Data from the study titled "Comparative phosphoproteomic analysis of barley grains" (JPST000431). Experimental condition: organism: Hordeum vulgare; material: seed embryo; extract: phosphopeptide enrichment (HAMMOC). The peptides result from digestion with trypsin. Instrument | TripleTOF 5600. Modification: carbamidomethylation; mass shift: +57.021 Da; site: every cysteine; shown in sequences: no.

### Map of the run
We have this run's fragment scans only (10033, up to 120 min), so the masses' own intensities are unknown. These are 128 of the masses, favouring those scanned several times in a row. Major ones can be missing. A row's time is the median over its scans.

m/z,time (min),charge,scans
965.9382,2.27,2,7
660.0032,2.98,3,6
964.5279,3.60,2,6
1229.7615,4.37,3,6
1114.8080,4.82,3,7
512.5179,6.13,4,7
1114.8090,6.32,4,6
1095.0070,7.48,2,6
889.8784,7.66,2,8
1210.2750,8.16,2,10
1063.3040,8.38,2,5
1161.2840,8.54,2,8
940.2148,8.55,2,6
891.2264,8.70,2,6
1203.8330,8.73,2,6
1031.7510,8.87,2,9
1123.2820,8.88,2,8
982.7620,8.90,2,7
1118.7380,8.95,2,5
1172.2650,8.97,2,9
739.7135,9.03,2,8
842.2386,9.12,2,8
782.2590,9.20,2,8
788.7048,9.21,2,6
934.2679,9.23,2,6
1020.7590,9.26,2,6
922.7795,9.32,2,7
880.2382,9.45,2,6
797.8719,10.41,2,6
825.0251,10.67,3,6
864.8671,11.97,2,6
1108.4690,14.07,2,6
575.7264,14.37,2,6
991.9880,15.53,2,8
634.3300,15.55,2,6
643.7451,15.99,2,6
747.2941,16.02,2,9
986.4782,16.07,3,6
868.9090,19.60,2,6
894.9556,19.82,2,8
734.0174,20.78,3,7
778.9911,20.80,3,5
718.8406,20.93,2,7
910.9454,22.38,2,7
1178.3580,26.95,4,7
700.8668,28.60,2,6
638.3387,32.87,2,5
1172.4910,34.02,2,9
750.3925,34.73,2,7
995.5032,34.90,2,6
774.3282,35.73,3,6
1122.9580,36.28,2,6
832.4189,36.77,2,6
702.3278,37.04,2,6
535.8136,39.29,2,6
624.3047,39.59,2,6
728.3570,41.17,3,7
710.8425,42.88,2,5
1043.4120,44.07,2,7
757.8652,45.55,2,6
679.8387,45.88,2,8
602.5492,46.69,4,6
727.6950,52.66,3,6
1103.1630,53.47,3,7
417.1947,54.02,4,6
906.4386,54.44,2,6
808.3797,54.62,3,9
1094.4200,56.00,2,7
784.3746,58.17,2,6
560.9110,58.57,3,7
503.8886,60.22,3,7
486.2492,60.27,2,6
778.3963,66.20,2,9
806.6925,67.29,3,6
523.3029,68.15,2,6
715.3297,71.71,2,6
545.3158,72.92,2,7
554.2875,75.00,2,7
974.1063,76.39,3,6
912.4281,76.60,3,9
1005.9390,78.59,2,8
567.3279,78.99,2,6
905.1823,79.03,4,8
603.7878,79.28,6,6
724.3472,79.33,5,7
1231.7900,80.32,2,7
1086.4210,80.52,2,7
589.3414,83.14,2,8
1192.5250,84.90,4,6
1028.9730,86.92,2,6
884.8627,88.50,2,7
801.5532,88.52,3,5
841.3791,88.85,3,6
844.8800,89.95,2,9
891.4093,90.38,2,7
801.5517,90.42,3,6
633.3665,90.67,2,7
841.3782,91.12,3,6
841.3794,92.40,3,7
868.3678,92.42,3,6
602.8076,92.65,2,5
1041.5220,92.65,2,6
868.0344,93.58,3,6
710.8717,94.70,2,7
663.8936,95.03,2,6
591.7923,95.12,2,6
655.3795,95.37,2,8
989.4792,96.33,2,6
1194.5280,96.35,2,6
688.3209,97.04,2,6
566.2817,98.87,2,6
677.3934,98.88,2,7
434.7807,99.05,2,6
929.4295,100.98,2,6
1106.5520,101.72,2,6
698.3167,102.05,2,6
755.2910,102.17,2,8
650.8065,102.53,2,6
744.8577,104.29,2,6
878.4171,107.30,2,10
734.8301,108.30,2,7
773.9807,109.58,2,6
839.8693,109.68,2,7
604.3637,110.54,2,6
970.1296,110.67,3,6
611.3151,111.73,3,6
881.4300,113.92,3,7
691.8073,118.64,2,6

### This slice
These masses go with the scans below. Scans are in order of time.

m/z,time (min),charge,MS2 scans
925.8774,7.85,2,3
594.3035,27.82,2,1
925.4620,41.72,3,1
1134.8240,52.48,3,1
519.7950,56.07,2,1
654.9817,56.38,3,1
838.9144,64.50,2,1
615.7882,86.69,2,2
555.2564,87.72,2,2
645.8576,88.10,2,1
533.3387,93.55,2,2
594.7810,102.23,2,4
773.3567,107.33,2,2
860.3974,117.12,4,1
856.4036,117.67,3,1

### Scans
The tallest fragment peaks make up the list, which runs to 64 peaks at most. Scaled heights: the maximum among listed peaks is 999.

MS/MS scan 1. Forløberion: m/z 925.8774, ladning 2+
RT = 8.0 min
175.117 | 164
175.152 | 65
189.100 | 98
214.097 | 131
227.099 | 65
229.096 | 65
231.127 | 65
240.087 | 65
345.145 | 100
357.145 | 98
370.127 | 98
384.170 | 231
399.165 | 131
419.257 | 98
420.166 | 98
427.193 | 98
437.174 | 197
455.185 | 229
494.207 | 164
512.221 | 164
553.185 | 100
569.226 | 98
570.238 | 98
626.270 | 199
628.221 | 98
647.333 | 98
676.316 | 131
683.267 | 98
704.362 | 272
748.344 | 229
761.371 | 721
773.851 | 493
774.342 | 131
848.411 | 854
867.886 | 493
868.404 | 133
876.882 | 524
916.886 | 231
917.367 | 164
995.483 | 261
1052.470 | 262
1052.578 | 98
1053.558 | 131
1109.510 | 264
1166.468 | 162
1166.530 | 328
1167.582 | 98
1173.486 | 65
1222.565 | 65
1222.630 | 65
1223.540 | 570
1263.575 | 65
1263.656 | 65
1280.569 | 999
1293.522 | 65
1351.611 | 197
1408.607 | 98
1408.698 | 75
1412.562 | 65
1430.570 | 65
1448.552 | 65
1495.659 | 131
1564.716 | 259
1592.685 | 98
Ions assigned:
y1 +R 175.117
y5 647.333
y6 +G 704.362
y7 +G 761.371
y8 +S 848.411
y9 +F 995.483
y11 +GG 1109.510
y12 +G 1166.530
y13 +G 1223.540
y14 +G 1280.569
y15 +A 1351.611
y15++ 676.316
y17 +SG 1495.659
y17++ 748.344
y14-NH3 1263.575
y18-H2O 1564.716
b4-H3PO4 345.145
prec-H3PO4++ 876.882
prec-H2O++ 916.886
prec-NH3++ 917.367
First choice: TS[Phospho]SSGAGGGGGFSGGNNMLR [0.35]; T[Phospho]SSSGAGGGGGFSGGNNMLR [0.35]; TSS[Phospho]SGAGGGGGFSGGNNMLR [0.25]

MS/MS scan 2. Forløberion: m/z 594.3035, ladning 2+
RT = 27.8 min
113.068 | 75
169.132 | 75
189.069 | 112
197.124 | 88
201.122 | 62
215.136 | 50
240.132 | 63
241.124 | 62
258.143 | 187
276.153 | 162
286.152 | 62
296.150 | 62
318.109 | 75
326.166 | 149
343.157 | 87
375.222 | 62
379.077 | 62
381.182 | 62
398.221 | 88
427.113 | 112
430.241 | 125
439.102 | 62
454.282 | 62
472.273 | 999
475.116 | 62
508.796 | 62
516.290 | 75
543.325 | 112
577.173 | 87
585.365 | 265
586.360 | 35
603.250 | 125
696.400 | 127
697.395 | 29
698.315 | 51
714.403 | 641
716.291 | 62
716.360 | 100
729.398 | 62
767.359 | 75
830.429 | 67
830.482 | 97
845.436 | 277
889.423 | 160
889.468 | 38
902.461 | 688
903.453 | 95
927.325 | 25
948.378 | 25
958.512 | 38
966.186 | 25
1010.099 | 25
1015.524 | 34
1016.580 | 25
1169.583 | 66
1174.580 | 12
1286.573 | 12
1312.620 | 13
Ions assigned:
y2 +EK 276.153
y3 +V 375.222
y4 +P 472.273
y5 +I 585.365
y6 +E 714.403
y7 +M 845.436
y8 +G 902.461
b4 343.157
b6 +ME 603.250
y6-H2O 696.400
b7-H2O 698.315
a3 258.143
int(GM) 189.069
int(GME) 318.109
First choice: GDLGMEIPVEK [0.99]

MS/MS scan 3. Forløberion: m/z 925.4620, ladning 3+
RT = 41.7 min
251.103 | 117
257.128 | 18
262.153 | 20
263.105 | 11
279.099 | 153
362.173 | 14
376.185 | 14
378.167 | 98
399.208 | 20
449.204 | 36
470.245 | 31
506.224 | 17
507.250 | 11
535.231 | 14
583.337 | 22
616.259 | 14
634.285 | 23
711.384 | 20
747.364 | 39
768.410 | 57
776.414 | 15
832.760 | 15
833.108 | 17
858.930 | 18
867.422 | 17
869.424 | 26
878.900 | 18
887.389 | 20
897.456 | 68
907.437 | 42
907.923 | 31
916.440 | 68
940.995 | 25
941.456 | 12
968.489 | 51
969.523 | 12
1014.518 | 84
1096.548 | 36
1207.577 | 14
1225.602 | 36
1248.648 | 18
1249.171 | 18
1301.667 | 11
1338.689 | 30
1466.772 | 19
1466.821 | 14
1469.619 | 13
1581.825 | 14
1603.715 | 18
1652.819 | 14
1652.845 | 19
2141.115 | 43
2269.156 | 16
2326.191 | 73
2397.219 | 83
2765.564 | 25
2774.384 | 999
Ions assigned:
y2 +SR 262.153
y3 +H 399.208
y4 +A 470.245
y5 +L 583.337
y6 +Q 711.384
y7 +G 768.410
y8 +E 897.456
y9 +A 968.489
y10 +Q 1096.548
y11 +E 1225.602
y12 +L 1338.689
y13 +K 1466.772
y14 +D 1581.825
y15 +A 1652.845
y17++ +DL 940.995
y18++ +F 1014.518
y19 +I 2141.115
y20 +Q 2269.156
y21 +G 2326.191
y22 +A 2397.219
y23++ +V 1248.648
b2 +DY 279.099
b3 +V 378.167
b4 +A 449.204
b5 +G 506.224
b6 +Q 634.285
b7 +I 747.364
y11-H2O 1207.577
a2 251.103
prec 2774.384
int(FD) 263.105
int(IFD) 376.185
First choice: DYVAGQIFDLADKLEQAEGQLAHSR [0.99]

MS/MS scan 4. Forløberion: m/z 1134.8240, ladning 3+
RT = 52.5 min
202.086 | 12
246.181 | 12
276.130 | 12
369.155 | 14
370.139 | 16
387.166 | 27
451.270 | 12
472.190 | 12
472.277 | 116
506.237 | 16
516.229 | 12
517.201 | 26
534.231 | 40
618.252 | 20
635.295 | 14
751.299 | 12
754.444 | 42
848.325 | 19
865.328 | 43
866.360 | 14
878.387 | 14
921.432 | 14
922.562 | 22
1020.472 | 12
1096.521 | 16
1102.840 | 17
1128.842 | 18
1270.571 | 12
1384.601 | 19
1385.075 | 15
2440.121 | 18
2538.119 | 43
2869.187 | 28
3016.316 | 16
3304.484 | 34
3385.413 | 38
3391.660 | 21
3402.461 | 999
Ions assigned:
y2 +VK 246.181
y4 +PE 472.277
y7 +PGK 754.444
y8 +S[Phospho] 921.432
y22 2538.119
y24++ +DD 1384.601
y25 +T 2869.187
y26 +F 3016.316
b2 +SN 202.086
b4 +GQ 387.166
b5 +F 534.231
b8 +TDD 865.328
y22-H3PO4 2440.121
b4-H2O 369.155
b4-NH3 370.139
b5-H2O 516.229
b5-NH3 517.201
b6-NH3 618.252
a5 506.237
prec 3402.461
First choice: SNGQFTDDPNEYDDNIVEDDVVS[Phospho]PGKPEVK [0.85]; SNGQFTDDPNEY[Phospho]DDNIVEDDVVSPGKPEVK [0.05]

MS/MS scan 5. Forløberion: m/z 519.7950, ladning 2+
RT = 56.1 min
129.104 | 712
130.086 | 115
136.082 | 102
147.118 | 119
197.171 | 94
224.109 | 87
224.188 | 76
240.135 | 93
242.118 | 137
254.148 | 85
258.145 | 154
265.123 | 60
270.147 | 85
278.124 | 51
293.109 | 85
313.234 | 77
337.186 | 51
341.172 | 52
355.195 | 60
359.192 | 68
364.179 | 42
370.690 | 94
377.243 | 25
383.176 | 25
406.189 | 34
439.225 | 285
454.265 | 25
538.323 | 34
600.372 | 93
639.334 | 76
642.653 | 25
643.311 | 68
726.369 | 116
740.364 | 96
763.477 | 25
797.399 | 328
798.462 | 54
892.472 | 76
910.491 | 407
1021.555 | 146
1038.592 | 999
Ions assigned:
y3 +YEK 439.225
y5 +TV 639.334
y6 +S 726.369
y7 +A 797.399
y8 +L 910.491
b6 600.372
b8 +YE 892.472
y1-H2O 129.104
y1-NH3 130.086
y2-H2O 258.145
int(ASTV) 359.192
First choice: KLASTVYEK [0.99]

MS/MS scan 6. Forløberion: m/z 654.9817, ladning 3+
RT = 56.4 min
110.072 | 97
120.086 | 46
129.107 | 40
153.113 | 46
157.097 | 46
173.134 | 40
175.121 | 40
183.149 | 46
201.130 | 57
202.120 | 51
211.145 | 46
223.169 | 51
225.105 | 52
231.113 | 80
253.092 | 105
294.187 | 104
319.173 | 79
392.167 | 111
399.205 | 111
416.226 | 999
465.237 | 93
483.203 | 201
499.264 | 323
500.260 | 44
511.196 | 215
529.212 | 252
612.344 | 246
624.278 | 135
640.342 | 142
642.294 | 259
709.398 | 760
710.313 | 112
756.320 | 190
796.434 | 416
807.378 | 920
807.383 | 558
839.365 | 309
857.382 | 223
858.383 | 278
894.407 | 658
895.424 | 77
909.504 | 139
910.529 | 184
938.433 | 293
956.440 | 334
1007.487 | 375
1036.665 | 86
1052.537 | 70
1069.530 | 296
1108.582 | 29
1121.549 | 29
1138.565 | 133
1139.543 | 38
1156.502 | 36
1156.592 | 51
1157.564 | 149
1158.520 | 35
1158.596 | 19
Ions assigned:
y1 +R 175.121
y3 +GS 319.173
y4 +P 416.226
y6 +IT[Phospho] 710.313
y7 +P 807.378
y8 +S 894.407
y9 +L 1007.487
b4 529.212
b5 +I 642.294
b6 +N 756.320
b7 +T 857.382
b8 +V 956.440
b9 +L 1069.530
y4-NH3 399.205
y5-H3PO4 499.264
y6-H3PO4 612.344
y7-H3PO4 709.398
y8-H3PO4 796.434
y9-H3PO4 909.504
b4-H2O 511.196
b5-H2O 624.278
b7-H2O 839.365
b8-H2O 938.433
b10-H2O 1138.565
b10-NH3 1139.543
int(PI-CO) 183.149
int(PI) 211.145
int(DH) 253.092
immonium H 110.072
First choice: EFDHINTVLSPIT[Phospho]PGSR [0.99]

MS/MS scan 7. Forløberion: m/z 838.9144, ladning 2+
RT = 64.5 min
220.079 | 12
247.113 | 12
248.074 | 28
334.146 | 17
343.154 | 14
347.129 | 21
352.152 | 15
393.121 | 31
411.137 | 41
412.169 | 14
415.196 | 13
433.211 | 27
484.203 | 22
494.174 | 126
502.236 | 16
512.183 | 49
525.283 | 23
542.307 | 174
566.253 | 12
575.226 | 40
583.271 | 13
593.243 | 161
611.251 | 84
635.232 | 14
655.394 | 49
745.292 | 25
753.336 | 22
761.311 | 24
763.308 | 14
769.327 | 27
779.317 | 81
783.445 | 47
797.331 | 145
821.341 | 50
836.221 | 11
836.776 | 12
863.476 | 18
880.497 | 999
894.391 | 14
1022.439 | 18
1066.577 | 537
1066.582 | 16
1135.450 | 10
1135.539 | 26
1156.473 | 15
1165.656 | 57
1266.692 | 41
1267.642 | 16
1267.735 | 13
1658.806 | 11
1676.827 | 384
Ions assigned:
y6 542.307
y7 +L 655.394
y9 +GA 783.445
y10 +P 880.497
y11 +W 1066.577
y12 +V 1165.656
y13 +T 1266.692
b2 +CS 248.074
b3 +Y 411.137
b4 +T 512.183
b5 +V 611.251
b6 +W 797.331
b7 +P 894.391
b9 +GA 1022.439
b10 +L 1135.539
y6-NH3 525.283
y10-NH3 863.476
b3-H2O 393.121
b4-H2O 494.174
b5-H2O 593.243
b6-H2O 779.317
a2 220.079
prec 1676.827
int(SYT) 352.152
First choice: CSYTVWPGALPGGGVR [0.99]

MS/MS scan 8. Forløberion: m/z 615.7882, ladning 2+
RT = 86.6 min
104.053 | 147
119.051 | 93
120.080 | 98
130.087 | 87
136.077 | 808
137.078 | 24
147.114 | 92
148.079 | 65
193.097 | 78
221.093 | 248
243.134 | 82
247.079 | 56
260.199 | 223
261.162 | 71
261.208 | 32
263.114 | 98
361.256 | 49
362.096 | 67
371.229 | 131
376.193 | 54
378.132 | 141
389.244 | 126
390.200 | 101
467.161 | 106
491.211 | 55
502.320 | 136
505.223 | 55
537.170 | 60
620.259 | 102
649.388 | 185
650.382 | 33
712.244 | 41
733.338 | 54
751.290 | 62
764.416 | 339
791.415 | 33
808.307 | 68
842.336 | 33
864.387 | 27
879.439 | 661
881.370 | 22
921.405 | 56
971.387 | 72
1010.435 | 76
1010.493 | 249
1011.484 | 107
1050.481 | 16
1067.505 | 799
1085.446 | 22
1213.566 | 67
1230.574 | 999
Ions assigned:
y1 +K 147.114
y2 +I 260.199
y3 +E 389.244
y4 +L 502.320
y5 +F 649.388
y6 +D 764.416
y7 +D 879.439
y8 +M 1010.493
y9 +G 1067.505
b2 +YG 221.093
b4 +MD 467.161
b7 +DFL 842.336
b8 +E 971.387
y1-NH3 130.087
y3-H2O 371.229
y9-NH3 1050.481
a2 193.097
prec 1230.574
int(LE) 243.134
int(FL) 261.162
int(DDF) 378.132
int(DDFL) 491.211
immonium M 104.053
immonium F 120.080
immonium Y 136.077
First choice: YGMDDFLEIK [0.99]

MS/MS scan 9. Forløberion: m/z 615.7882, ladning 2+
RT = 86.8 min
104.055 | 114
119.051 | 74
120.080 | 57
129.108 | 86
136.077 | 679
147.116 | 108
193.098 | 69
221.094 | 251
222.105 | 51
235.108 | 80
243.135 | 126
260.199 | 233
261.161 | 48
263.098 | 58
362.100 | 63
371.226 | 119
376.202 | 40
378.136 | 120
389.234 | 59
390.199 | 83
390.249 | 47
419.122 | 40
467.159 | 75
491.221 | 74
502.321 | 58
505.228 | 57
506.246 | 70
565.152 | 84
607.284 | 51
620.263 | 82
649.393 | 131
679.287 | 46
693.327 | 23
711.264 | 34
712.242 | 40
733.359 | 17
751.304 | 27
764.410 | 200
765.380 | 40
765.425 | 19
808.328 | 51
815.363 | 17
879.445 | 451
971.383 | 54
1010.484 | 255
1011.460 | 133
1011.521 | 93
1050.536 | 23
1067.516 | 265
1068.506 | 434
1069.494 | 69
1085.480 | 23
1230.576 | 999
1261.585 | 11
Same precursor as scan 8 and at about the same time. Shared peaks include that scan's y2, y3, y4, y5, y6, y7, y8 and y9.
Ions assigned:
y2 +IK 260.199
y3 +E 389.234
y4 +L 502.321
y5 +F 649.393
y6 +D 764.410
y7 +D 879.445
y8 +M 1010.484
y9 +G 1067.516
b2 +YG 221.094
b4 +MD 467.159
b8 971.383
y3-H2O 371.226
a2 193.098
prec-NH3++ 607.284
prec 1230.576
int(LE) 243.135
int(FL) 261.161
int(MDD) 362.100
int(FLE) 390.199
int(GMDD) 419.122
int(DFLE) 505.228
immonium M 104.055
immonium F 120.080
immonium Y 136.077
First choice: YGMDDFLEIK [0.99]

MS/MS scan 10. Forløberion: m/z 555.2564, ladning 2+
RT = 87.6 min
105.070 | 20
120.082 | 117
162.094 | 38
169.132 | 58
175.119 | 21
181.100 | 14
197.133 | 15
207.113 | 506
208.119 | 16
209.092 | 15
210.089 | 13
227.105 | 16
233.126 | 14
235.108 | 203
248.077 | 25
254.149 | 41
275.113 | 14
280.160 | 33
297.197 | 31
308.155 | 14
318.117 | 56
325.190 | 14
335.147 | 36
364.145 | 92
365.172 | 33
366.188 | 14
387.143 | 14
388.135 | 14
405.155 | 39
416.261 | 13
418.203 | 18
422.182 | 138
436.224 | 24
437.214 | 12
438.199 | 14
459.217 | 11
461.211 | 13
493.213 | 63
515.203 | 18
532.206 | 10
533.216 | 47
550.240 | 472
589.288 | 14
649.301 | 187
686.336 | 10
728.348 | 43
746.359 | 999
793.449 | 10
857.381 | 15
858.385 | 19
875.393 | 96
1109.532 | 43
Ions assigned:
y1 +R 175.119
y2 +C 335.147
y3 +S 422.182
y4 +A 493.213
y5 +G 550.240
y6 +V 649.301
y7 +P 746.359
y8 +E 875.393
y8++ 438.199
b2 +SF 235.108
b3 +E 364.145
b4 +P 461.211
y2-NH3 318.117
y3-NH3 405.155
y5-NH3 533.216
y7-H2O 728.348
y7-NH3++ 365.172
y8-H2O 857.381
y8-NH3 858.385
a2 207.113
int(PVG) 254.149
immonium F 120.082
a2 isotope 208.119
First choice: SFEPVGASCR [0.99]

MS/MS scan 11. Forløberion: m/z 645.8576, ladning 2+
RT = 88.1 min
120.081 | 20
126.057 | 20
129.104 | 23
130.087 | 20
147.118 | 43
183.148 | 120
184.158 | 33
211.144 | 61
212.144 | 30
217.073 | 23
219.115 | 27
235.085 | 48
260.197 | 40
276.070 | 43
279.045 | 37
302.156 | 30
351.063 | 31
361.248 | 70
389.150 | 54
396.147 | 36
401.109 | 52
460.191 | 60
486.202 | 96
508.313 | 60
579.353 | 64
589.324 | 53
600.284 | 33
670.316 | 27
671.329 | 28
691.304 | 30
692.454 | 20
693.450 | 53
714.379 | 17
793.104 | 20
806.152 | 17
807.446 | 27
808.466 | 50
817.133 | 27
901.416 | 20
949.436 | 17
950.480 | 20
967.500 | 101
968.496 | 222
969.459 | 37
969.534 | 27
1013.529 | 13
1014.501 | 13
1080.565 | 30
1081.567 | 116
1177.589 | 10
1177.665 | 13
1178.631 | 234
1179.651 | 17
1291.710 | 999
Ions assigned:
y2 +LK 260.197
y3 +T 361.248
y4 +F 508.313
y5 +A 579.353
y7 +DI 807.446
y8 +C 967.500
y9 +I 1080.565
y10++ +P 589.324
b2 +IP 211.144
y1-H2O 129.104
y1-NH3 130.087
y8-NH3 950.480
b9-H2O 1013.529
a2 183.148
int(ICD) 389.150
int(PICD) 486.202
immonium F 120.081
First choice: IPICDIAFTLK [0.99]

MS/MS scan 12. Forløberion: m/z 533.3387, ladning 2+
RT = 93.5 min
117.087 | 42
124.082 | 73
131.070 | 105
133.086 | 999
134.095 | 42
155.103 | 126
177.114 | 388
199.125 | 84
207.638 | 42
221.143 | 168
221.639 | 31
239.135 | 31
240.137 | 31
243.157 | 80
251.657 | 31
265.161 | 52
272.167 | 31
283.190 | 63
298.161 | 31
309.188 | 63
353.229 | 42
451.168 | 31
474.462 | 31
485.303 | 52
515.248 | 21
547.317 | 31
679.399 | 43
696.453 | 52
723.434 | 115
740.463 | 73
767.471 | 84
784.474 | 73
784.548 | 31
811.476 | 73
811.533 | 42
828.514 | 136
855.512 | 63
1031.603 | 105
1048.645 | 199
Ions assigned: none
First choice: not identified

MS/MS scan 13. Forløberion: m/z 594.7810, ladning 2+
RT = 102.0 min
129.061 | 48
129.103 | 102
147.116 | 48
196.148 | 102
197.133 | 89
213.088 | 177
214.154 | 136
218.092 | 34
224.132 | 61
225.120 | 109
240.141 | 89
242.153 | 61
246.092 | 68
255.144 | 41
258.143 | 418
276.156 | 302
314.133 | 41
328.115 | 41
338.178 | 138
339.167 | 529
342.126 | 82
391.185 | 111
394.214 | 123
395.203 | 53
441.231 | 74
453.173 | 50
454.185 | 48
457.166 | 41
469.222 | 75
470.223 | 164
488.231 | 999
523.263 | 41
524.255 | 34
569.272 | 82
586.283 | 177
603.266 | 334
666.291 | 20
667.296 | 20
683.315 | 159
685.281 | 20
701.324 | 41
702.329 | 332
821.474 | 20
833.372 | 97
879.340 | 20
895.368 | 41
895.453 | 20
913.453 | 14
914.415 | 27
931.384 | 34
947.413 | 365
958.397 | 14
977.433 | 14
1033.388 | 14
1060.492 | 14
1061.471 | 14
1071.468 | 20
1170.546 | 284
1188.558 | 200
Ions assigned:
y2 +EK 276.156
y3 +D 391.185
y4 +P 488.231
y5 +D 603.266
y6 +V 702.329
y7 +M 833.372
y8 +N 947.413
y9 +L 1060.492
b2 +QL 242.153
b6 701.324
y1-H2O 129.103
y2-H2O 258.143
y4-H2O 470.223
b2-NH3 225.120
b3-H2O 338.178
b3-NH3 339.167
b4-H2O 469.222
b5-NH3 569.272
b6-H2O 683.315
a2 214.154
prec 1188.558
int(DP) 213.088
int(NM) 246.092
int(DPD) 328.115
First choice: QLNMVDPDEK [0.99]

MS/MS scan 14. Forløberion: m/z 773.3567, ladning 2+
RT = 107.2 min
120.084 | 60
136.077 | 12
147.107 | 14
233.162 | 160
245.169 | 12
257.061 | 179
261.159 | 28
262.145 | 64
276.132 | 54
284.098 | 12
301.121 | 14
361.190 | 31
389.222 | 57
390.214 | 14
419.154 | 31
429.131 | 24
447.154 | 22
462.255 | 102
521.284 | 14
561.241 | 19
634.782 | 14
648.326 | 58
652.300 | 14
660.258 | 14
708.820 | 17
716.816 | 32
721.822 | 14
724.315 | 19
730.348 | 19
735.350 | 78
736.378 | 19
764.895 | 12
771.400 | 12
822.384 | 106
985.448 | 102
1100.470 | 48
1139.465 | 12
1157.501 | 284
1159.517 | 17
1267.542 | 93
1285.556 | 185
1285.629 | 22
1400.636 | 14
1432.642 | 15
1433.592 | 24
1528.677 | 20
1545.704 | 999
Ions assigned:
y4 462.255
y6 +GE 648.326
y7 +S 735.350
y8 +S 822.384
y9 +Y 985.448
y10 +D 1100.470
y11 +G 1157.501
y12 +Q 1285.556
y13 +F 1432.642
y13++ 716.816
b2 +IF 261.159
b3 +Q 389.222
y11-H2O 1139.465
b12-NH3 1267.542
a2 233.162
prec 1545.704
int(FQ) 276.132
immonium Y 136.077
First choice: IFQGDYSSGETVDK [0.99]

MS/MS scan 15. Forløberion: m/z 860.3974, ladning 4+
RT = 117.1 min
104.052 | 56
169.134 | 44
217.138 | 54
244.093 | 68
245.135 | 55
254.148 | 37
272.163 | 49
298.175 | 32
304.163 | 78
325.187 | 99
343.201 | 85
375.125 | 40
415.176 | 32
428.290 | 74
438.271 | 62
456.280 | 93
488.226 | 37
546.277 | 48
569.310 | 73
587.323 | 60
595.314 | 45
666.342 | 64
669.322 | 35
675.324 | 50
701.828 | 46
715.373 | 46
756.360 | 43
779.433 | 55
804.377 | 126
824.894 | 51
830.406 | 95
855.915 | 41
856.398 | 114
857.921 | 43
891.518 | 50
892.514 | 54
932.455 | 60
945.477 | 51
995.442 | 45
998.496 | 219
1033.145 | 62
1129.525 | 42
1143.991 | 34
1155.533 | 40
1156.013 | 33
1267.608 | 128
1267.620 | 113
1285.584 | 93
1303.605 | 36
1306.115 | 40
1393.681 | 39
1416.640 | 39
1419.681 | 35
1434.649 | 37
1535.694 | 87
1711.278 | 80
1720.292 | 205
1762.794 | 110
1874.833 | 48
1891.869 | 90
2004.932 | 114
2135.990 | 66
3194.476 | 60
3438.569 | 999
Ions assigned:
y2 +ER 304.163
y4 +LE 546.277
y5 +E 675.324
y6 +E 804.377
y7 +K 932.455
y10 +PTH 1267.620
y12 +TS[Phospho] 1535.694
y13++ +L 824.894
y14 +N 1762.794
y15 +E 1891.869
y17 +ML 2135.990
y19++ +SS 1155.533
b3 +LGT 272.163
b4 +A 343.201
b5 +L 456.280
b6 +M 587.323
b7 +Q 715.373
b8 +D 830.406
b10 +PA 998.496
b11 +M 1129.525
b13 +SS 1303.605
b14 +M 1434.649
b19 2004.932
y15-NH3 1874.833
b3-H2O 254.148
b4-H2O 325.187
b5-H2O 438.271
b6-H2O 569.310
b13-H2O 1285.584
b14-H2O 1416.640
a5 428.290
prec 3438.569
int(QD) 244.093
immonium M 104.052
First choice: LGTALMQDPAMSSMLENLTS[Phospho]PTHKEELEER [0.50]; LGTALMQDPAMSSMLENLT[Phospho]SPTHKEELEER [0.45]

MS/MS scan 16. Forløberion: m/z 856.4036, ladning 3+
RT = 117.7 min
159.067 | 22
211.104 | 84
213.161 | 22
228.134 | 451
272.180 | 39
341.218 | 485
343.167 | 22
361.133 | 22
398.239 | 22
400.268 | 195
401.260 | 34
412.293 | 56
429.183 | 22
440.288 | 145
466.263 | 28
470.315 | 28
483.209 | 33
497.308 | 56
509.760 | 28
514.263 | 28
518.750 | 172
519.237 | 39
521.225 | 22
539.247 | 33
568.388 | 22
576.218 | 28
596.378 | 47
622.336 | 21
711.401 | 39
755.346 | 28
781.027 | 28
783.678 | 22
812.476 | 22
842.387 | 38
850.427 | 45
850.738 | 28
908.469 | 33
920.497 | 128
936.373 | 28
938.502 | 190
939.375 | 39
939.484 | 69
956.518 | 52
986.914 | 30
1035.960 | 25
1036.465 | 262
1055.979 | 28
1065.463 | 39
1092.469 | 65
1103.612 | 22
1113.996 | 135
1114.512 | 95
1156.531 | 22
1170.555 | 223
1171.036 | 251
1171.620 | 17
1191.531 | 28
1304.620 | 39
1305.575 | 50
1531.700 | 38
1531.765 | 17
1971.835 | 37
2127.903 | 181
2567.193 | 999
Ions assigned:
y3 +PRK 400.268
y6 +SST[Phospho] 755.346
y7 +S 842.387
y9 +PP 1036.465
y9++ 518.750
y20 1971.835
y21++ +V 1035.960
y22 +G 2127.903
y23++ +V 1113.996
y24++ +L 1170.555
b2 +VQ 228.134
b3 +L 341.218
b4 +V 440.288
b5 +G 497.308
b6 +V 596.378
b7 +D 711.401
b10 +SSA 956.518
b17 1531.700
b2-NH3 211.104
b10-H2O 938.502
b10-NH3 939.484
a4 412.293
prec-NH3+++ 850.738
prec 2567.193
int(LV) 213.161
int(DSSA) 361.133
int(QLVG) 398.239
First choice: VQLVGVDSSAAGSASSDPPSSST[Phospho]PRK [0.65]; VQLVGVDSSAAGSASSDPPSSS[Phospho]TPRK [0.10]; VQLVGVDSSAAGSASSDPPSS[Phospho]STPRK [0.10]

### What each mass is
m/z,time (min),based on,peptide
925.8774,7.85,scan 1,TS[Phospho]SSGAGGGGGFSGGNNMLR (site uncertain)
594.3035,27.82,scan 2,GDLGMEIPVEK
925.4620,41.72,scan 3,DYVAGQIFDLADKLEQAEGQLAHSR
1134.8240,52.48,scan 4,SNGQFTDDPNEYDDNIVEDDVVS[Phospho]PGKPEVK (site uncertain)
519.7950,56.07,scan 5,KLASTVYEK
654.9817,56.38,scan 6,EFDHINTVLSPIT[Phospho]PGSR
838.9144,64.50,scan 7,CSYTVWPGALPGGGVR
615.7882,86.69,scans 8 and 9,YGMDDFLEIK
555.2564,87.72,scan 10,SFEPVGASCR
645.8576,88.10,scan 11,IPICDIAFTLK
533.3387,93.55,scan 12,unassigned
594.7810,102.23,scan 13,QLNMVDPDEK
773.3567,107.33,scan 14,IFQGDYSSGETVDK
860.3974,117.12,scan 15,LGTALMQDPAMSSMLENLTS[Phospho]PTHKEELEER (site uncertain)
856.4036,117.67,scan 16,VQLVGVDSSAAGSASSDPPSSST[Phospho]PRK (site uncertain)